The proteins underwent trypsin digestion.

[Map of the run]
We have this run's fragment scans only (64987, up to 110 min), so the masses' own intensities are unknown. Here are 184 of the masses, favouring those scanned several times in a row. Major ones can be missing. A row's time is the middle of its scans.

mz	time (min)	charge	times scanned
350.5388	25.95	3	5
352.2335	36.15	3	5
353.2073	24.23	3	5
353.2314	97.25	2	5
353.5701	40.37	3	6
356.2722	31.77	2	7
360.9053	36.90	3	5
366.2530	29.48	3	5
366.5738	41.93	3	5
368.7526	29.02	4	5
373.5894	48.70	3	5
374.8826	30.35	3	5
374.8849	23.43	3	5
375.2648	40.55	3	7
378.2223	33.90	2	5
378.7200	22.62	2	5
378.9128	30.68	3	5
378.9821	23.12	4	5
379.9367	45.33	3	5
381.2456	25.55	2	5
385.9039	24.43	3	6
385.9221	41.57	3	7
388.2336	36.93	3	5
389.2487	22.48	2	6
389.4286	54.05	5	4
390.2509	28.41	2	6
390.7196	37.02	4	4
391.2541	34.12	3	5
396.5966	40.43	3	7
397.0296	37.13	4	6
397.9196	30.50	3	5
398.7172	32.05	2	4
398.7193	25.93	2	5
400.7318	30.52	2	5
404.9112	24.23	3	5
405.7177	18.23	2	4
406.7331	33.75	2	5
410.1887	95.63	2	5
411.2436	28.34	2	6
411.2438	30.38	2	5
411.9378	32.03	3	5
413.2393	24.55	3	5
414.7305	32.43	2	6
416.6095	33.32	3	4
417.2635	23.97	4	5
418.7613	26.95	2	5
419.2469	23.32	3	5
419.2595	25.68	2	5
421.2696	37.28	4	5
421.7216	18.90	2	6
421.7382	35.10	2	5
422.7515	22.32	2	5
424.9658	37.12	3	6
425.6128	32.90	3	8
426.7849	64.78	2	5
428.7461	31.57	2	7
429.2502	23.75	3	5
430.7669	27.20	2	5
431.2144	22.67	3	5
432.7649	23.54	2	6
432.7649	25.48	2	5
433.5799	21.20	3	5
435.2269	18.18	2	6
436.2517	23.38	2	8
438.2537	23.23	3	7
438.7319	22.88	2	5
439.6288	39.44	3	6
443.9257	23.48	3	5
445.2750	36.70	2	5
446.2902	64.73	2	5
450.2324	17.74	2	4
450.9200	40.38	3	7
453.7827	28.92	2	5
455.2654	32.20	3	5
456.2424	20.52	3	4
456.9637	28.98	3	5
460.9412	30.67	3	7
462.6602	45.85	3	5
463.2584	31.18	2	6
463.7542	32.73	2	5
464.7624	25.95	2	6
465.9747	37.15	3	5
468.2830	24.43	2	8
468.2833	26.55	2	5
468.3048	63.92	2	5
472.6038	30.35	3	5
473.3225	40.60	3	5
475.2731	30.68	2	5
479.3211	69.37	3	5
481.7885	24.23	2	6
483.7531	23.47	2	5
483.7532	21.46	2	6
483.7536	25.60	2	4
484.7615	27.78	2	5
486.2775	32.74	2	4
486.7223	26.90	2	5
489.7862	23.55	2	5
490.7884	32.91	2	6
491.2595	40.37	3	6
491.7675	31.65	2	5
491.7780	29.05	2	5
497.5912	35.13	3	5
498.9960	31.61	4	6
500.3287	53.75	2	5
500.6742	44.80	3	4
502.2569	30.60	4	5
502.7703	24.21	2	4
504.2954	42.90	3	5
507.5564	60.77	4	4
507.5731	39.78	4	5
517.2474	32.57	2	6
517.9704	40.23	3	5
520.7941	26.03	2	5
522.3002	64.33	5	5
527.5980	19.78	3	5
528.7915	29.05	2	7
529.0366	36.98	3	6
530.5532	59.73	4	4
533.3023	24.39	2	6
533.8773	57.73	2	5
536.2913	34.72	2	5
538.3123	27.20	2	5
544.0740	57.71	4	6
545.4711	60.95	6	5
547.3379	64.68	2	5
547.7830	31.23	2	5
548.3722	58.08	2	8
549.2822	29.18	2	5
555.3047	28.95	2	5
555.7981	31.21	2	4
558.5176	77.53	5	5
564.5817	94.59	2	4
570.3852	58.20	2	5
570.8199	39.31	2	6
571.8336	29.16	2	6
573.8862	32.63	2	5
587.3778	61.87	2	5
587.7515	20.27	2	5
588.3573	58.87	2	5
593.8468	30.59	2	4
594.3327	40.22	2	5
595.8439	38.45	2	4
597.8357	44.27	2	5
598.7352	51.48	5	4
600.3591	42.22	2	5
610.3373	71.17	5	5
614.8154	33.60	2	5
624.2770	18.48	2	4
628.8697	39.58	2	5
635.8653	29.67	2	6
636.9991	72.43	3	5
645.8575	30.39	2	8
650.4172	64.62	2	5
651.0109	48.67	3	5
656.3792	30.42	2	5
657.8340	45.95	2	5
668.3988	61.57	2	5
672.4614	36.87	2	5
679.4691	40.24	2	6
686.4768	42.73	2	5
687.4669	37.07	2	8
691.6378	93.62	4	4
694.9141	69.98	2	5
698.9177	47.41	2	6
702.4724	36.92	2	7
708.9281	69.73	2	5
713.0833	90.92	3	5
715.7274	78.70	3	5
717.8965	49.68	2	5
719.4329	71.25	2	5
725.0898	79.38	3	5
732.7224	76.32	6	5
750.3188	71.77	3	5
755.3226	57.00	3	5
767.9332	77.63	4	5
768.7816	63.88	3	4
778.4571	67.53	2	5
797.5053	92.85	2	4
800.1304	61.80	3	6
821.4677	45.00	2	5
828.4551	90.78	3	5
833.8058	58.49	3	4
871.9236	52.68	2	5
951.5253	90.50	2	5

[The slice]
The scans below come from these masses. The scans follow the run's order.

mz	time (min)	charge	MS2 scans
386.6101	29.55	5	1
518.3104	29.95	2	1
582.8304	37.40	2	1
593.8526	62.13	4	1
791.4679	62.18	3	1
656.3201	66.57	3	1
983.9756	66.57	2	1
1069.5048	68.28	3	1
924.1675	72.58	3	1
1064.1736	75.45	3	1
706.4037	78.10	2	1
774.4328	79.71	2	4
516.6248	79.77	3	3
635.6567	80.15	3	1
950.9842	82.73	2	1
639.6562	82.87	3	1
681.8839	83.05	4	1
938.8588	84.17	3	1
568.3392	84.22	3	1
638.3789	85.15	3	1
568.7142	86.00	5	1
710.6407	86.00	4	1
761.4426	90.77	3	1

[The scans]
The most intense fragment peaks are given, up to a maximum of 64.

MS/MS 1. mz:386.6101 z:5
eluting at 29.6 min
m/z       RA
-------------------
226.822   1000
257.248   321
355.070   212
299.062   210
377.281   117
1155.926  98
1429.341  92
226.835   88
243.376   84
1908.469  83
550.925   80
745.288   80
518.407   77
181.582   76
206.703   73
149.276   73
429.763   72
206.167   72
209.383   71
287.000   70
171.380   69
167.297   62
Best candidate: unassigned

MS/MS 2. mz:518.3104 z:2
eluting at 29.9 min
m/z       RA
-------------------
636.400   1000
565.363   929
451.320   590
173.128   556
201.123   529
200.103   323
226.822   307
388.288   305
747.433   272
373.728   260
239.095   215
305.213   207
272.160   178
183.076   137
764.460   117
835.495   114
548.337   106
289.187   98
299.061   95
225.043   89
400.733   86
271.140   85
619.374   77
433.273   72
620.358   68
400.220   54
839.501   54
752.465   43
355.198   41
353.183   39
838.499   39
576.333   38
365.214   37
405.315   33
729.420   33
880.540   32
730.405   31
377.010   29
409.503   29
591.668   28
Best candidate: SLAQANK[TMTpro]
ID confidence: firm
Lower-ranked matches: none found
Fragment ions: a2 at 173.128; internal-AQ at 200.103; b2 at 201.123; internal-AQA at 271.140; b3 at 272.160; tag ion at 305.213; b4 at 400.220; y1 at 451.320; y2-NH3 at 548.337; y2 at 565.363; y3-NH3 at 619.374; y3 at 636.400; y4-NH3 at 747.433; y4 at 764.460; y5 at 835.495

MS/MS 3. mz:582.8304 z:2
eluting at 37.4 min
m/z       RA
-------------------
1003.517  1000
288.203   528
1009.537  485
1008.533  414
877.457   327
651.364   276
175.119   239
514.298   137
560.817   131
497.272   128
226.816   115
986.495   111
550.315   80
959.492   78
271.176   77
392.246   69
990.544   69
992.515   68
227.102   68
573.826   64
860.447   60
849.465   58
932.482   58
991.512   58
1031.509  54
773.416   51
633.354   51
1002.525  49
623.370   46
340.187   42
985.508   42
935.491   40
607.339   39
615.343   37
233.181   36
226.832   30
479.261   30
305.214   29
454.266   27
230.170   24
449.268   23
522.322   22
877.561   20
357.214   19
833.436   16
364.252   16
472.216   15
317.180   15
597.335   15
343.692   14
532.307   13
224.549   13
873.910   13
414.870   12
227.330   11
Best candidate: [TMTpro]-SGTTPELR
ID confidence: firm
Lower-ranked matches: none found
Fragment ions: y1 at 175.119; y2-NH3 at 271.176; y2 at 288.203; tag ion at 305.214; internal-PEL at 340.187; a1 at 364.252; b1 at 392.246; b2 at 449.268; y4-NH3 at 497.272; y4 at 514.298; a3 at 522.322; b3-H2O at 532.307; b3 at 550.315; precursor-H2O²⁺ at 573.826; y5-H2O at 597.335; y5 at 615.343; a4 at 623.370; b4-H2O at 633.354; b4 at 651.364; y7 at 773.416; a6 at 849.465; b6 at 877.457; b7 at 990.544

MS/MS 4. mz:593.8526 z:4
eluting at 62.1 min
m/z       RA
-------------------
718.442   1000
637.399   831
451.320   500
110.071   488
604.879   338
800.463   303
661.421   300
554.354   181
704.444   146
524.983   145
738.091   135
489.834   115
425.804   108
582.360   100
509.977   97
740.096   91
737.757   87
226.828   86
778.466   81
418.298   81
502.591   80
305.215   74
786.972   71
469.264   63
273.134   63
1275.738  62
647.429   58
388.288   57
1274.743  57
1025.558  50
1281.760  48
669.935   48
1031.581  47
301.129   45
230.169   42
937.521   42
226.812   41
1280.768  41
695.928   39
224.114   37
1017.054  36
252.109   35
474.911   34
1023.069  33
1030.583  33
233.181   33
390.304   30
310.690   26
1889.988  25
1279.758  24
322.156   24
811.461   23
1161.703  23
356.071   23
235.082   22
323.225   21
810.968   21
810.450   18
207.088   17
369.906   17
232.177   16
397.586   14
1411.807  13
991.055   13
Best candidate: [TMTpro]-IK[TMTpro]QETLNHYWK[TMTpro]
ID confidence: firm
Lower-ranked matches: none found
Fragment ions: Imm-H at 110.071; internal-NH-CO at 224.114; internal-NH at 252.109; internal-HY-CO at 273.134; internal-HY at 301.129; tag ion at 305.215; y2-NH3²⁺ at 310.690; a1 at 390.304; b1 at 418.298; b2²⁺ at 425.804; y1 at 451.320; y4²⁺ at 469.264; b3²⁺ at 489.834; b8³⁺ at 524.983; b4²⁺ at 554.354; b5²⁺ at 604.879; y2 at 637.399; b6²⁺ at 661.421; b7²⁺ at 718.442; b8²⁺ at 786.972; y3 at 800.463; y4 at 937.521

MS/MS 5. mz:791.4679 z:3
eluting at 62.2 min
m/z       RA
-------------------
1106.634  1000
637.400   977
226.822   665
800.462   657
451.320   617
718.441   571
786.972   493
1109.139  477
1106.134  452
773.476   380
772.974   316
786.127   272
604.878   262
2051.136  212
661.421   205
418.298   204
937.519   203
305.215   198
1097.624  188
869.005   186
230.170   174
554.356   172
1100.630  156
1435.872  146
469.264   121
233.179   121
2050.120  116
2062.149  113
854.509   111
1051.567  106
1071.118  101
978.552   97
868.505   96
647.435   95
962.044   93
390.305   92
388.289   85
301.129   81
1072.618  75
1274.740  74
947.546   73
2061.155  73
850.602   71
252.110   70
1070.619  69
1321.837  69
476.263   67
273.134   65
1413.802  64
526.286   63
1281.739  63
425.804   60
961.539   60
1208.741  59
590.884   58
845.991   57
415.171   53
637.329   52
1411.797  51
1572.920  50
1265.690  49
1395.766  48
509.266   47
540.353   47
The same neutral mass as scan 4, at another charge and at about the same time. Shared peaks include scan 4's b6²⁺, b7²⁺, b8²⁺, y1, y2, y3, y4 and y4²⁺.
Best candidate: [TMTpro]-IK[TMTpro]QETLNHYWK[TMTpro]
ID confidence: firm
Lower-ranked matches: none found
Fragment ions: internal-NH at 252.110; internal-HY-CO at 273.134; internal-HY at 301.129; tag ion at 305.215; a1 at 390.305; internal-NHY at 415.171; b1 at 418.298; b2²⁺ at 425.804; y1 at 451.320; y4²⁺ at 469.264; y5²⁺ at 526.286; b4²⁺ at 554.356; b5²⁺ at 604.878; y2 at 637.400; b6²⁺ at 661.421; b7²⁺ at 718.441; b8²⁺ at 786.972; y3 at 800.462; b2 at 850.602; b9²⁺ at 868.505; b9²⁺ iso1 at 869.005; y4 at 937.519; b10²⁺ at 961.539; b10²⁺ iso1 at 962.044; y5 at 1051.567; b5 at 1208.741; y7 at 1265.690; b6 at 1321.837; b7 at 1435.872; b8 at 1572.920

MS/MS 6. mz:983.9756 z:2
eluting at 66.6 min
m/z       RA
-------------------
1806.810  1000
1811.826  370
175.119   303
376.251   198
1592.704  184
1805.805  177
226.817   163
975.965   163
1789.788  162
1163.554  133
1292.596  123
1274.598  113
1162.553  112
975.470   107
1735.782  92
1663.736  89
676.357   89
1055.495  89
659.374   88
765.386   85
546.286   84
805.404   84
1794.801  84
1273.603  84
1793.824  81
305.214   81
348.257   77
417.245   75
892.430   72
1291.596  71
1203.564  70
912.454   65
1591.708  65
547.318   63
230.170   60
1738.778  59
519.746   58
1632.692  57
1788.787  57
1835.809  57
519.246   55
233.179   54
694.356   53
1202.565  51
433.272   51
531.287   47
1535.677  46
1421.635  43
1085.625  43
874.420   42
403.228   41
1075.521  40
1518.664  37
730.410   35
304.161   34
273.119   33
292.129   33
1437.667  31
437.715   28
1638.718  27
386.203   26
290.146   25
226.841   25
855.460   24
Best candidate: [TMTpro]-AGNEESYFAYQLDR
ID confidence: firm
Lower-ranked matches: none found
Fragment ions: y1 at 175.119; y2-NH3 at 273.119; y2 at 290.146; tag ion at 305.214; a1 at 348.257; b1 at 376.251; y3-NH3 at 386.203; y3 at 403.228; b2 at 433.272; y4 at 531.287; b3 at 547.318; b4 at 676.357; y5 at 694.356; y6 at 765.386; b5 at 805.404; b6-H2O at 874.420; b6 at 892.430; y7 at 912.454; precursor-NH3²⁺ at 975.470; precursor-NH3²⁺ iso1 at 975.965; b7 at 1055.495; y8 at 1075.521; y9 at 1162.553; y9 iso1 at 1163.554; b8 at 1202.565; b8 iso1 at 1203.564; b9 at 1273.603; b9 iso1 at 1274.598; y10 at 1291.596; y13 at 1591.708

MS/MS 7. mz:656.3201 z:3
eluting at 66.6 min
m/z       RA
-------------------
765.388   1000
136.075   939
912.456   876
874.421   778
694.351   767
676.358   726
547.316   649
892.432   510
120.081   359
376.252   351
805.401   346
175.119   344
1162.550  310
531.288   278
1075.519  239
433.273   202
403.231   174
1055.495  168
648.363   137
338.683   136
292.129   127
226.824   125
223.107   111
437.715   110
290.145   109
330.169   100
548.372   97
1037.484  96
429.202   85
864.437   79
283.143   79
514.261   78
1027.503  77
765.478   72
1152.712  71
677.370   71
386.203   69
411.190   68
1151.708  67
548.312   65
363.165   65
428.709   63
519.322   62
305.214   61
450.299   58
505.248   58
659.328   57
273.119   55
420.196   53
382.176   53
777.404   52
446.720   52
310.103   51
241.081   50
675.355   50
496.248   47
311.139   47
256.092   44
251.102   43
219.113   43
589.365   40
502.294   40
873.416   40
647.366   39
The same neutral mass as scan 6, in a different charge state and at about the same time. Recurring here: scan 6's y2, y3, y4, y5, y6, y7, y8 and y9.
Best candidate: [TMTpro]-AGNEESYFAYQLDR
ID confidence: firm
Lower-ranked matches: none found
Fragment ions: Imm-F at 120.081; Imm-Y at 136.075; y1 at 175.119; internal-FA at 219.113; internal-SY-CO at 223.107; internal-SY at 251.102; y2-NH3 at 273.119; internal-YF-CO at 283.143; y2 at 290.145; internal-YQ at 292.129; tag ion at 305.214; internal-YF at 311.139; internal-AYQ at 363.165; b1 at 376.252; internal-YFA at 382.176; y3-NH3 at 386.203; y3 at 403.231; b2 at 433.273; y4-NH3 at 514.261; a3 at 519.322; y4 at 531.288; b3 at 547.316; a4 at 648.363; b4-NH3 at 659.328; b4 at 676.358; y5 at 694.351; y6 at 765.388; a5 at 777.404; b5 at 805.401; a6 at 864.437; b6-H2O at 874.421; b6 at 892.432; y7 at 912.456; a7 at 1027.503; b7-H2O at 1037.484; b7 at 1055.495; y8 at 1075.519; y9 at 1162.550

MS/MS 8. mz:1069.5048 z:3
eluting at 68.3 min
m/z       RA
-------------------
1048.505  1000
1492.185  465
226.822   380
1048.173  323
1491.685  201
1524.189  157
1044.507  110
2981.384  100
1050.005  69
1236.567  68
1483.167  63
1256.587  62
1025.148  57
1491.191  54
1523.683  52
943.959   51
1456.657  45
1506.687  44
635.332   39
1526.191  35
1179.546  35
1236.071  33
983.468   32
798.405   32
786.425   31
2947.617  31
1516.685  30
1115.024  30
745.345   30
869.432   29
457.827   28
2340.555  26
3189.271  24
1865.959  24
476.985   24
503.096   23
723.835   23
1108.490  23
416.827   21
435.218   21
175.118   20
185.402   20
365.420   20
Best candidate: [TMTpro]-SNEYANLVGGERYEPDEENPM[Oxidation]LGFR
ID confidence: good
Lower-ranked matches: none found
Fragment ions: y1 at 175.118; b3 at 635.332; y7-CH4SO at 786.425; b4 at 798.405; b5 at 869.432; b14²⁺ at 943.959; b6 at 983.468; y9-CH4SO at 1044.507; precursor-CH4SO³⁺ at 1048.173; precursor-CH4SO³⁺ iso1 at 1048.505; b16²⁺ at 1050.005; y9 at 1108.490; b19²⁺ at 1236.071; b19²⁺ iso1 at 1236.567; y11-CH4SO at 1256.587; b24²⁺ at 1516.685

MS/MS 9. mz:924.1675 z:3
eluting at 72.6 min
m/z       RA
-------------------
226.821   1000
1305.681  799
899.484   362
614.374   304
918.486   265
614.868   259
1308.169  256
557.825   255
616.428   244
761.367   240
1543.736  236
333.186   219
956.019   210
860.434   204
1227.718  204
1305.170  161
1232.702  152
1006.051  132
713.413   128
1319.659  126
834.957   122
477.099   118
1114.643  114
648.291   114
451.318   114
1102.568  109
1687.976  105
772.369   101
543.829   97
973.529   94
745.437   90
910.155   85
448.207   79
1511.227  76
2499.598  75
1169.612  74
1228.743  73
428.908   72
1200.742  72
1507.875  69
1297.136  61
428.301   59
Best candidate: [TMTpro]-EGTRPAVVIPTNEELVIAQ[Deamidated]DASR
ID confidence: good
Lower-ranked matches: none found
Fragment ions: y3 at 333.186; y4 at 448.207; b8²⁺ at 557.825; b9²⁺ at 614.374; y6 at 648.291; b11²⁺ at 713.413; y7 at 761.367; y14²⁺ at 772.369; b13²⁺ at 834.957; y8 at 860.434; b14²⁺ at 899.484; precursor-NH3³⁺ at 918.486; b15²⁺ at 956.019; y9 at 973.529; y10 at 1102.568; b8 at 1114.643; b9 at 1227.718; y14 at 1543.736

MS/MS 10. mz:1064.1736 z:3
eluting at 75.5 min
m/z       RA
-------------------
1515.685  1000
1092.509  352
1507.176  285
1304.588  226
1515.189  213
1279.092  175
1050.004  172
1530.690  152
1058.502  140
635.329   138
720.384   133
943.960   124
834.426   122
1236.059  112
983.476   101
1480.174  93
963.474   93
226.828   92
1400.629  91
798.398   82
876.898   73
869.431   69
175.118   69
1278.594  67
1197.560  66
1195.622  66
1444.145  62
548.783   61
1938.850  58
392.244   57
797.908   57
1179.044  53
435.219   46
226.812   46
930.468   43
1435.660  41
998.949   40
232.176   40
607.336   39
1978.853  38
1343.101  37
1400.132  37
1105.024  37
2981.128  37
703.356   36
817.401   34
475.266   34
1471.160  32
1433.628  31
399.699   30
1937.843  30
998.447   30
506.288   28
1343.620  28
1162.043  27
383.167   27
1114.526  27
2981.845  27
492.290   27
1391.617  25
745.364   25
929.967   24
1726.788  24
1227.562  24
Compared with scan 8, this peptide measures about 15.99 Da lighter. Shared peaks include scan 8's b3, b4, b5, b6, b14²⁺, b16²⁺, b19²⁺ and y1. Moved by the same mass: scan 8's y9 to 1092.509.
Best candidate: [TMTpro]-SNEYANLVGGERYEPDEENPMLGFR
ID confidence: firm
Lower-ranked matches: none found
Fragment ions: y1 at 175.118; b1 at 392.244; y4-NH3 at 475.266; y4 at 492.290; b2 at 506.288; a3 at 607.336; b3 at 635.329; y6-NH3 at 703.356; y6 at 720.384; b12²⁺ at 797.908; b4 at 798.398; y7-NH3 at 817.401; y7 at 834.426; b5 at 869.431; y14²⁺ at 876.898; b14²⁺ at 943.960; y8 at 963.474; b6 at 983.476; y17²⁺ at 998.447; y17²⁺ iso1 at 998.949; b16²⁺ at 1050.004; precursor-NH3³⁺ at 1058.502; y9 at 1092.509; b17²⁺ at 1114.526; b18²⁺ at 1179.044; b8 at 1195.622; b19-NH3²⁺ at 1227.562; b19²⁺ at 1236.059; y22²⁺ at 1278.594; y22²⁺ iso1 at 1279.092; y11 at 1304.588; y23²⁺ at 1343.101; y24-NH3²⁺ at 1391.617; y24²⁺ at 1400.132; y24²⁺ iso1 at 1400.629; y12 at 1433.628; y16 at 1938.850; y17-NH3 at 1978.853

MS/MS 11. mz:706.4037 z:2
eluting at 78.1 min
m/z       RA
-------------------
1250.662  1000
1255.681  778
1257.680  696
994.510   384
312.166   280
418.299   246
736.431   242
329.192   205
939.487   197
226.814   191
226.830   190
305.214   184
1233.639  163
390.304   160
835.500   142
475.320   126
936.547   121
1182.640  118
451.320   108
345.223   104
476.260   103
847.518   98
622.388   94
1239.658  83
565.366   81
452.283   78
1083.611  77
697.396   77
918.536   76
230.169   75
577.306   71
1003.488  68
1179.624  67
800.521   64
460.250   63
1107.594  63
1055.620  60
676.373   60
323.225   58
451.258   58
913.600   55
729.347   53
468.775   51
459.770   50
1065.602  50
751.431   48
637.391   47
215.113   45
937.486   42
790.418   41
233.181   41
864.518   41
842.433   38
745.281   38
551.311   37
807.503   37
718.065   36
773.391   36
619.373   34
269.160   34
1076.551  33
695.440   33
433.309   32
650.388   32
Best candidate: [TMTpro]-IGFNVTFPGR
ID confidence: firm
Lower-ranked matches: none found
Fragment ions: y2-NH3 at 215.113; tag ion at 305.214; y3-NH3 at 312.166; y3 at 329.192; a1 at 390.304; b1 at 418.299; b2 at 475.320; y4 at 476.260; y5 at 577.306; b3 at 622.388; y6 at 676.373; precursor-H2O²⁺ at 697.396; b4 at 736.431; y7-NH3 at 773.391; y7 at 790.418; a5 at 807.503; b5 at 835.500; b6-H2O at 918.536; b6 at 936.547; y8 at 937.486; y9 at 994.510; a7 at 1055.620; b7-H2O at 1065.602; b7 at 1083.611

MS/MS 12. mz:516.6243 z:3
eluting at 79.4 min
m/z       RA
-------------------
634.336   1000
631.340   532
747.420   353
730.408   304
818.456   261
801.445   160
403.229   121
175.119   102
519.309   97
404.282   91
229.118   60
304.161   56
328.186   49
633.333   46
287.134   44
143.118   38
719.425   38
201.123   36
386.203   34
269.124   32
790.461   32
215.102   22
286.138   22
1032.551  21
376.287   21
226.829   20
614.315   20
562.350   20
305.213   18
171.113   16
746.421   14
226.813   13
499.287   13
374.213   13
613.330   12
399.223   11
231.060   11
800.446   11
Best candidate: [TMTpro]-VDDLAVDLVER
ID confidence: firm
Lower-ranked matches: none found
Fragment ions: internal-AV-CO at 143.118; internal-AV at 171.113; y1 at 175.119; internal-DL-CO at 201.123; internal-VD at 215.102; internal-DL at 229.118; internal-DD at 231.060; internal-AVD at 286.138; y2-NH3 at 287.134; y2 at 304.161; tag ion at 305.213; internal-VDL at 328.186; a1 at 376.287; y3-NH3 at 386.203; internal-DLAV at 399.223; y3 at 403.229; b1 at 404.282; y4-NH3 at 499.287; b2 at 519.309; y5-H2O at 613.330; y5-NH3 at 614.315; y5 at 631.340; b3 at 634.336; a4 at 719.425; y6 at 730.408; b4 at 747.420; a5 at 790.461; b5-H2O at 800.446; y7 at 801.445; b5 at 818.456; b7 at 1032.551

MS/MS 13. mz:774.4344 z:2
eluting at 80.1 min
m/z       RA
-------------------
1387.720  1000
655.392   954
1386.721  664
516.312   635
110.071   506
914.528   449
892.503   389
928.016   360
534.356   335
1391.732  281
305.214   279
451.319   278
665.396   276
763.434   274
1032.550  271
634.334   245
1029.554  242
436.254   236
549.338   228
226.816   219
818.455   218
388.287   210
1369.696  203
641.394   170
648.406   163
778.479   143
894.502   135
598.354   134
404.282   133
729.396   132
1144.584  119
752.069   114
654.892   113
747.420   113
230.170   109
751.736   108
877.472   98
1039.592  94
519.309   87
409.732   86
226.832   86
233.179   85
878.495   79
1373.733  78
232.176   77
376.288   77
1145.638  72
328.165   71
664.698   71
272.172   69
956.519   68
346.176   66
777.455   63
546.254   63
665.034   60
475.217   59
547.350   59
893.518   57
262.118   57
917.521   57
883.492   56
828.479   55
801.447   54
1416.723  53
Same neutral mass as scan 12, at another charge. Shared peaks include scan 12's b1, b2, b3, b4, b5, b7 and y7.
Best candidate: [TMTpro]-VDDLAVDLVER
ID confidence: firm
Lower-ranked matches: none found
Fragment ions: tag ion at 305.214; a1 at 376.288; b1 at 404.282; y4 at 516.312; b2 at 519.309; b3 at 634.334; b4 at 747.420; y7 at 801.447; b5 at 818.455; y8 at 914.528; b6 at 917.521; y9 at 1029.554; b7 at 1032.550; y10 at 1144.584; b8 at 1145.638; b10 at 1373.733
Further peaks fit a co-eluting peptide: [TMTpro]-MLVDNK[TMTpro]PFTEAHFNLMM[Oxidation]K[TMTpro] (4+), giving y1 at 451.319; b2 at 549.338; y2 at 598.354; b3 at 648.406; y3 at 729.396; b4 at 763.434; b5 at 877.472; y5 at 956.519

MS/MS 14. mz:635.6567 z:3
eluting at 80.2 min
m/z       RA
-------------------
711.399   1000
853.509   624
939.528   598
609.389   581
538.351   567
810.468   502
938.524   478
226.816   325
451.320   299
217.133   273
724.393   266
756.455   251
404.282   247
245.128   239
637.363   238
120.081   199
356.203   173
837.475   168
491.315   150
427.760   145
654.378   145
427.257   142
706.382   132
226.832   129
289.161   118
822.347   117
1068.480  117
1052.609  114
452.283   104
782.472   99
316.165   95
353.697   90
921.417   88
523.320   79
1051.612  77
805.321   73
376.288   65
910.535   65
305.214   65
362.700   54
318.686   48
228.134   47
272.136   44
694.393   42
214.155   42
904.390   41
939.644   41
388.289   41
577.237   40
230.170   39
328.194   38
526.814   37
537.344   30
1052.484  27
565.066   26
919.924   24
Best candidate: [TMTpro]-FANSLFVNNW[Trp->Kynurenin]DNR
ID confidence: good
Lower-ranked matches: none found
Fragment ions: Imm-F at 120.081; y2-NH3 at 272.136; y2 at 289.161; tag ion at 305.214; b1 at 452.283; b2 at 523.320; y4-NH3 at 577.237; b3 at 637.363; b4-H2O at 706.382; b4 at 724.393; y6-NH3 at 805.321; y6 at 822.347; b5 at 837.475; y7-NH3 at 904.390; y7 at 921.417; y8 at 1068.480

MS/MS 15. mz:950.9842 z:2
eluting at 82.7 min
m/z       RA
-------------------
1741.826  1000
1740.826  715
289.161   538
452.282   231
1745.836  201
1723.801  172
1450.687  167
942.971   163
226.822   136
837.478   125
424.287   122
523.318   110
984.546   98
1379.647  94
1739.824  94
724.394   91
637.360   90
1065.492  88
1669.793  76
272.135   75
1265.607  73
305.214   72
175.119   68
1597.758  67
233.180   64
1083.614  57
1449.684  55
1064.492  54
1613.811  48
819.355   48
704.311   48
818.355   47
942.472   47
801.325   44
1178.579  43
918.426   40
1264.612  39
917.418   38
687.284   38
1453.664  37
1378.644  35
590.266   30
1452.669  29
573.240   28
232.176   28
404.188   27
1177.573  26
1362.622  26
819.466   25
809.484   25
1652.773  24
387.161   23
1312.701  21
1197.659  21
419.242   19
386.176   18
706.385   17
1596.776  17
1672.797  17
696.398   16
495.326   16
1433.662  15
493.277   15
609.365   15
Against scan 14, the neutral mass is about 3.99 Da lighter. Shared peaks include that scan's b1, b2, b3, b4, b5 and y2. Moved by the same mass: that scan's y6 to 818.355, y7 to 917.418, y8 to 1064.492.
Best candidate: [TMTpro]-FANSLFVNNWDNR
ID confidence: firm
Lower-ranked matches: none found
Fragment ions: y1 at 175.119; y2-NH3 at 272.135; y2 at 289.161; tag ion at 305.214; y3-H2O at 386.176; y3-NH3 at 387.161; y3 at 404.188; a1 at 424.287; b1 at 452.282; a2 at 495.326; b2 at 523.318; y4-NH3 at 573.240; y4 at 590.266; a3 at 609.365; b3 at 637.360; y5-NH3 at 687.284; a4 at 696.398; y5 at 704.311; b4-H2O at 706.385; b4 at 724.394; y6-NH3 at 801.325; a5 at 809.484; y6 at 818.355; y6 iso1 at 819.355; b5-H2O at 819.466; b5 at 837.478; y7 at 917.418; y7 iso1 at 918.426; precursor-NH3²⁺ at 942.472; b6 at 984.546; y8 at 1064.492; b7 at 1083.614; y9 at 1177.573; b8 at 1197.659; y10 at 1264.612; y11 at 1378.644; y12 at 1449.684

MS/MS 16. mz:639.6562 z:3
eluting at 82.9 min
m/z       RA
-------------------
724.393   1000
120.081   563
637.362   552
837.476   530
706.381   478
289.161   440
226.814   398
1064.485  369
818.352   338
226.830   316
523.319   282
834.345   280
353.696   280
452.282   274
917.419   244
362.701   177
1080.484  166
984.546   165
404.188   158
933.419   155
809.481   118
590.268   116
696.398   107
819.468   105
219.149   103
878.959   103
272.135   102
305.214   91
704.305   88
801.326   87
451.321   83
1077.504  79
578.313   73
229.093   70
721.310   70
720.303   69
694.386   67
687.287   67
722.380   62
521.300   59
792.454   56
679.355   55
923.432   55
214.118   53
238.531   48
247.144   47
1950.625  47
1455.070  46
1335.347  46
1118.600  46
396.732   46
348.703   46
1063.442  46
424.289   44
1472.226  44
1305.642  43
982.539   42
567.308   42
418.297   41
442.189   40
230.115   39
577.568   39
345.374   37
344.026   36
Best candidate: unknown

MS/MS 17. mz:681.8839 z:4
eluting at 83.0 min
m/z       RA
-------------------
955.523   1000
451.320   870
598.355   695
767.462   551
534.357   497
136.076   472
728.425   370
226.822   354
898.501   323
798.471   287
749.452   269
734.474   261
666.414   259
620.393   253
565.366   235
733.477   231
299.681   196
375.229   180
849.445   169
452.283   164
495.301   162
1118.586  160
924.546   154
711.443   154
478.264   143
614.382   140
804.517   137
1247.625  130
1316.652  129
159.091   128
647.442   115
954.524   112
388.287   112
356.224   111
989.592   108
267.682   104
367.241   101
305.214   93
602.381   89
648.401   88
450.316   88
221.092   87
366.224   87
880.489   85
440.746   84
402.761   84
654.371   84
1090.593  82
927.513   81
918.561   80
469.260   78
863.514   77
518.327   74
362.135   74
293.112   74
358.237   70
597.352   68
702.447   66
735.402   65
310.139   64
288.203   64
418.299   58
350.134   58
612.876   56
Best candidate: [TMTpro]-LTTIANALGNNIN[Deamidated]GQPVNYK[TMTpro]
ID confidence: tentative
Lower-ranked matches: [TMTpro]-LTTIANALGN[Deamidated]NINGQPVNYK[TMTpro] (speculative); [TMTpro]-LTTIANALGNN[Deamidated]INGQPVNYK[TMTpro] (speculative)
Fragment ions (first sequence): Imm-Y at 136.076; tag ion at 305.214; b1 at 418.299; y1 at 451.320; y2-NH3 at 597.352; b3-H2O at 602.381; y2 at 614.382; b3 at 620.393; y3 at 728.425; b4 at 733.477; b5 at 804.517; b6 at 918.561; y5 at 924.546; b7 at 989.592

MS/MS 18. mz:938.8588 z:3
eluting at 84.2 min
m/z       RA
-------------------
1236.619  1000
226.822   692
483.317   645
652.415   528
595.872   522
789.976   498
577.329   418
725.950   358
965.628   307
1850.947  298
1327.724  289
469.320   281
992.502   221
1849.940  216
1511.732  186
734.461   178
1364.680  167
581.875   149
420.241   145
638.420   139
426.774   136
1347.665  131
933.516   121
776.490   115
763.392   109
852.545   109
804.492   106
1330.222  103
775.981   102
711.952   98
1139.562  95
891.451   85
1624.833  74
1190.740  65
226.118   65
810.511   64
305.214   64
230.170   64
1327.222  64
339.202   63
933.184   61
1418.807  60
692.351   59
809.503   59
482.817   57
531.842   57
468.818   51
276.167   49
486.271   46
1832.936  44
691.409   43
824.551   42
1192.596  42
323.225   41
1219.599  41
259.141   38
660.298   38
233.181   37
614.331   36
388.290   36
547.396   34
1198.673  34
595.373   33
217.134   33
Best candidate: [TMTpro]-DK[TMTpro]IPQLFQPFTQADSTITR
ID confidence: firm
Lower-ranked matches: none found
Fragment ions: internal-PQ at 226.118; y2-NH3 at 259.141; y2 at 276.167; tag ion at 305.214; internal-IPQ at 339.202; b1 at 420.241; b2²⁺ at 426.774; b3²⁺ at 483.317; internal-PQLF at 486.271; b4²⁺ at 531.842; y5 at 577.329; b5²⁺ at 595.872; internal-PQLFQ at 614.331; b6²⁺ at 652.415; internal-PFTQAD at 660.298; y6 at 692.351; b7²⁺ at 725.950; y7 at 763.392; b8²⁺ at 789.976; a2 at 824.551; b2 at 852.545; y8 at 891.451; precursor-NH3³⁺ at 933.184; precursor-NH3³⁺ iso1 at 933.516; b3 at 965.628; y9 at 992.502; y10 at 1139.562; b5 at 1190.740; y11-NH3 at 1219.599; y11 at 1236.619; y12-NH3 at 1347.665; y12 at 1364.680; y13 at 1511.732; y14 at 1624.833; y16 at 1849.940; y16 iso1 at 1850.947

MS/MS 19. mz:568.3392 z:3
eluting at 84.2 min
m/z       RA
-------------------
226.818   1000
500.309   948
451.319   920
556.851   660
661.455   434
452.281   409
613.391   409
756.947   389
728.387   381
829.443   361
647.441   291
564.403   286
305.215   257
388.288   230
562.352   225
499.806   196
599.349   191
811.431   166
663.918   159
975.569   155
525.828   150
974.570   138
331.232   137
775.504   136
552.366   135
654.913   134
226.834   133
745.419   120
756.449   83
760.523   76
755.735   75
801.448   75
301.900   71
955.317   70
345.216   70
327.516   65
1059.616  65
Best candidate: [TMTpro]-FFETVNPLK[TMTpro]
ID confidence: firm
Lower-ranked matches: none found
Fragment ions: tag ion at 305.215; y3²⁺ at 331.232; y1 at 451.319; b1 at 452.281; y2 at 564.403; b2 at 599.349; y3 at 661.455; b3 at 728.387; y4 at 775.504; a4 at 801.448; b4-H2O at 811.431; b4 at 829.443

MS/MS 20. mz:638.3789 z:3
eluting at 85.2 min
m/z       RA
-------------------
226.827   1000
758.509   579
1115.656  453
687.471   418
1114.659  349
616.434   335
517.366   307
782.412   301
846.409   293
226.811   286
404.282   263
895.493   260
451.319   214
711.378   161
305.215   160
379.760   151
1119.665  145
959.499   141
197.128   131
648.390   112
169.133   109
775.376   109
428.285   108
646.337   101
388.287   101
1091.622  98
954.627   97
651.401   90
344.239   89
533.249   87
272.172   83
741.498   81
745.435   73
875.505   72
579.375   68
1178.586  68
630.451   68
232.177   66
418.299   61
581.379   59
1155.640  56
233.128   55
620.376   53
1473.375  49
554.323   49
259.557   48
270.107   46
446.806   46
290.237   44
Best candidate: [TMTpro]-VIVAAPVIAELNM[Oxidation]PR
ID confidence: firm
Lower-ranked matches: none found
Fragment ions: y2 at 272.172; tag ion at 305.215; b1 at 404.282; b2 at 517.366; y4 at 533.249; b3 at 616.434; y5 at 646.337; b4 at 687.471; y6-CH4SO at 711.378; b5 at 758.509; y6 at 775.376; y7-CH4SO at 782.412; y7 at 846.409; y8-CH4SO at 895.493; b7 at 954.627; y8 at 959.499; y10-CH4SO at 1091.622

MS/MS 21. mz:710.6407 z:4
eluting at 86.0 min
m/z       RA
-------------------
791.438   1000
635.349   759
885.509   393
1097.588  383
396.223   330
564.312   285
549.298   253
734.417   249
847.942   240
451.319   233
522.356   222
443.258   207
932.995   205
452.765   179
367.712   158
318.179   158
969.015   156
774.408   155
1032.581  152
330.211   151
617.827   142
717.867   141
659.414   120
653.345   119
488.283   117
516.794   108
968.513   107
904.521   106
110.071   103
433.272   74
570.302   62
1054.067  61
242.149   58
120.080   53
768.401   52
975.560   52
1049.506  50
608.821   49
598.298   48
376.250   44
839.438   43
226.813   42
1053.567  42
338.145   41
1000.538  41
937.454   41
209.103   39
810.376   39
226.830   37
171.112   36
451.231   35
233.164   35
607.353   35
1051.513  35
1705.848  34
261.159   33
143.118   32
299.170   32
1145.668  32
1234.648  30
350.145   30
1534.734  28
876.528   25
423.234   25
Best candidate: [TMTpro]-AGMAVGLAGLFIEAHPDPEHAK[TMTpro]
ID confidence: firm
Lower-ranked matches: none found
Fragment ions: Imm-H at 110.071; Imm-F at 120.080; internal-AV-CO at 143.118; internal-AV at 171.112; internal-AH at 209.103; internal-LF-CO at 233.164; internal-GLA at 242.149; internal-LF at 261.159; internal-GLAG at 299.170; internal-GLF at 318.179; y3²⁺ at 330.211; internal-EAH at 338.145; internal-HPD at 350.145; b1 at 376.250; b2 at 433.272; y5²⁺ at 443.258; internal-IEAH at 451.231; y1 at 451.319; y2 at 522.356; y7²⁺ at 549.298; b3 at 564.312; a4 at 607.353; y8-H2O²⁺ at 608.821; y8²⁺ at 617.827; b4 at 635.349; y9²⁺ at 653.345; y3 at 659.414; y10²⁺ at 717.867; b5 at 734.417; y11²⁺ at 774.408; b6 at 791.438; y12²⁺ at 847.942; a7 at 876.528; y5 at 885.509; b7 at 904.521; y14²⁺ at 932.995; y15²⁺ at 968.513; b17-H2O²⁺ at 969.015; b8 at 975.560; y6 at 1000.538; b9 at 1032.581; y17²⁺ at 1053.567; y17²⁺ iso1 at 1054.067; y7 at 1097.588; b10 at 1145.668; y8 at 1234.648

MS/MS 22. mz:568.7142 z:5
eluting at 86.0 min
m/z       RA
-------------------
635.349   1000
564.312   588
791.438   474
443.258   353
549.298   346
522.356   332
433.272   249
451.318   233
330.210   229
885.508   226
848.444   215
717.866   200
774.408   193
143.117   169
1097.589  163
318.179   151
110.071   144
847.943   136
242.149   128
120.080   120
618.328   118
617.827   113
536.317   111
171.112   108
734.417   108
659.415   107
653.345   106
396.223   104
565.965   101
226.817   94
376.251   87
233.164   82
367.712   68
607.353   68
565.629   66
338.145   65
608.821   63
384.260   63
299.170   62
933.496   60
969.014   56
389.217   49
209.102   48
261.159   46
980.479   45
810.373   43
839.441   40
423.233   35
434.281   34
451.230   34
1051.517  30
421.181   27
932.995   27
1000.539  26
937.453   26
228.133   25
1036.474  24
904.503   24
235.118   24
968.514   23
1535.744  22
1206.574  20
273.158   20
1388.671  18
The same neutral mass as scan 21, at another charge and at about the same time. Recurring here: scan 21's y7²⁺, y8²⁺, y9²⁺, y10²⁺, y11²⁺, y12²⁺, y14²⁺ and y15²⁺.
Best candidate: [TMTpro]-AGMAVGLAGLFIEAHPDPEHAK[TMTpro]
ID confidence: firm
Lower-ranked matches: none found
Fragment ions: Imm-H at 110.071; Imm-F at 120.080; internal-AV-CO at 143.117; internal-AV at 171.112; internal-AH at 209.102; internal-AVG at 228.133; internal-LF-CO at 233.164; internal-HP at 235.118; internal-GLA at 242.149; internal-LF at 261.159; internal-GLAG at 299.170; internal-GLF at 318.179; y3²⁺ at 330.210; internal-EAH at 338.145; b1 at 376.251; internal-AGLF at 389.217; internal-AHPD at 421.181; b2 at 433.272; y5²⁺ at 443.258; internal-IEAH at 451.230; y1 at 451.318; y2 at 522.356; a3 at 536.317; y7²⁺ at 549.298; b3 at 564.312; y12³⁺ at 565.629; y12³⁺ iso1 at 565.965; a4 at 607.353; y8-H2O²⁺ at 608.821; y8²⁺ at 617.827; y8²⁺ iso1 at 618.328; b4 at 635.349; y9²⁺ at 653.345; y3 at 659.415; y10²⁺ at 717.866; b5 at 734.417; y11²⁺ at 774.408; b6 at 791.438; y12²⁺ at 847.943; y12²⁺ iso1 at 848.444; y5 at 885.508; y14²⁺ at 932.995; y15²⁺ at 968.514; b17-H2O²⁺ at 969.014; y6 at 1000.539; y7 at 1097.589

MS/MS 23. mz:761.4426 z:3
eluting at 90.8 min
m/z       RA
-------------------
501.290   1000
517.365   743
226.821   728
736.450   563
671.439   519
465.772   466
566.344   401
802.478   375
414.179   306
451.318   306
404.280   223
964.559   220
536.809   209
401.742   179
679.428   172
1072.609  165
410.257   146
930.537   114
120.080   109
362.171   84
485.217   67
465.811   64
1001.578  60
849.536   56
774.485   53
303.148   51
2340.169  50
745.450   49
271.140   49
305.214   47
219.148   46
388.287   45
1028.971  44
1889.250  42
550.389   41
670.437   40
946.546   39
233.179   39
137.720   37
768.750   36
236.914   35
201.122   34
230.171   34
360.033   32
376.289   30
Best candidate: [TMTpro]-VLPGMQAAFVDIGLDK[TMTpro]
ID confidence: firm
Lower-ranked matches: none found
Fragment ions: Imm-F at 120.080; internal-QAA at 271.140; tag ion at 305.214; internal-FVD at 362.171; a1 at 376.289; b1 at 404.280; internal-PGMQ at 414.179; y1 at 451.318; internal-PGMQA at 485.217; b2 at 517.365; y2 at 566.344; b4 at 671.439; y3 at 679.428; y4 at 736.450; a5 at 774.485; b5 at 802.478; y5 at 849.536; b6 at 930.537; y6-H2O at 946.546; y6 at 964.559; b7 at 1001.578; b8 at 1072.609

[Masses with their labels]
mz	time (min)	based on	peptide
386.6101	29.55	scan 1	unassigned
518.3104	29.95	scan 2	SLAQANK[TMTpro]
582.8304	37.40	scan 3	[TMTpro]-SGTTPELR
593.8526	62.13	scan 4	[TMTpro]-IK[TMTpro]QETLNHYWK[TMTpro]
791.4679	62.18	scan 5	[TMTpro]-IK[TMTpro]QETLNHYWK[TMTpro]
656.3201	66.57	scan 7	[TMTpro]-AGNEESYFAYQLDR
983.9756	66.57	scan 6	[TMTpro]-AGNEESYFAYQLDR
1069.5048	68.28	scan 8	[TMTpro]-SNEYANLVGGERYEPDEENPM[Oxidation]LGFR
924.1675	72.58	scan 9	[TMTpro]-EGTRPAVVIPTNEELVIAQ[Deamidated]DASR
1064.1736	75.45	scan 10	[TMTpro]-SNEYANLVGGERYEPDEENPMLGFR
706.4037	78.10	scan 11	[TMTpro]-IGFNVTFPGR
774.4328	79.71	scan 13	[TMTpro]-VDDLAVDLVER
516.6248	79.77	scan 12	[TMTpro]-VDDLAVDLVER
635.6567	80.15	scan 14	[TMTpro]-FANSLFVNNW[Trp->Kynurenin]DNR
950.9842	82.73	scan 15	[TMTpro]-FANSLFVNNWDNR
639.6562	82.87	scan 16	unassigned
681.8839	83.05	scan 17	[TMTpro]-LTTIANALGNNIN[Deamidated]GQPVNYK[TMTpro] (uncertain)
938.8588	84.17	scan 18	[TMTpro]-DK[TMTpro]IPQLFQPFTQADSTITR
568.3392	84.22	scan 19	[TMTpro]-FFETVNPLK[TMTpro]
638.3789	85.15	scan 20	[TMTpro]-VIVAAPVIAELNM[Oxidation]PR
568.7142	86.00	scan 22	[TMTpro]-AGMAVGLAGLFIEAHPDPEHAK[TMTpro]
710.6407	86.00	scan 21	[TMTpro]-AGMAVGLAGLFIEAHPDPEHAK[TMTpro]
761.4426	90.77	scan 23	[TMTpro]-VLPGMQAAFVDIGLDK[TMTpro]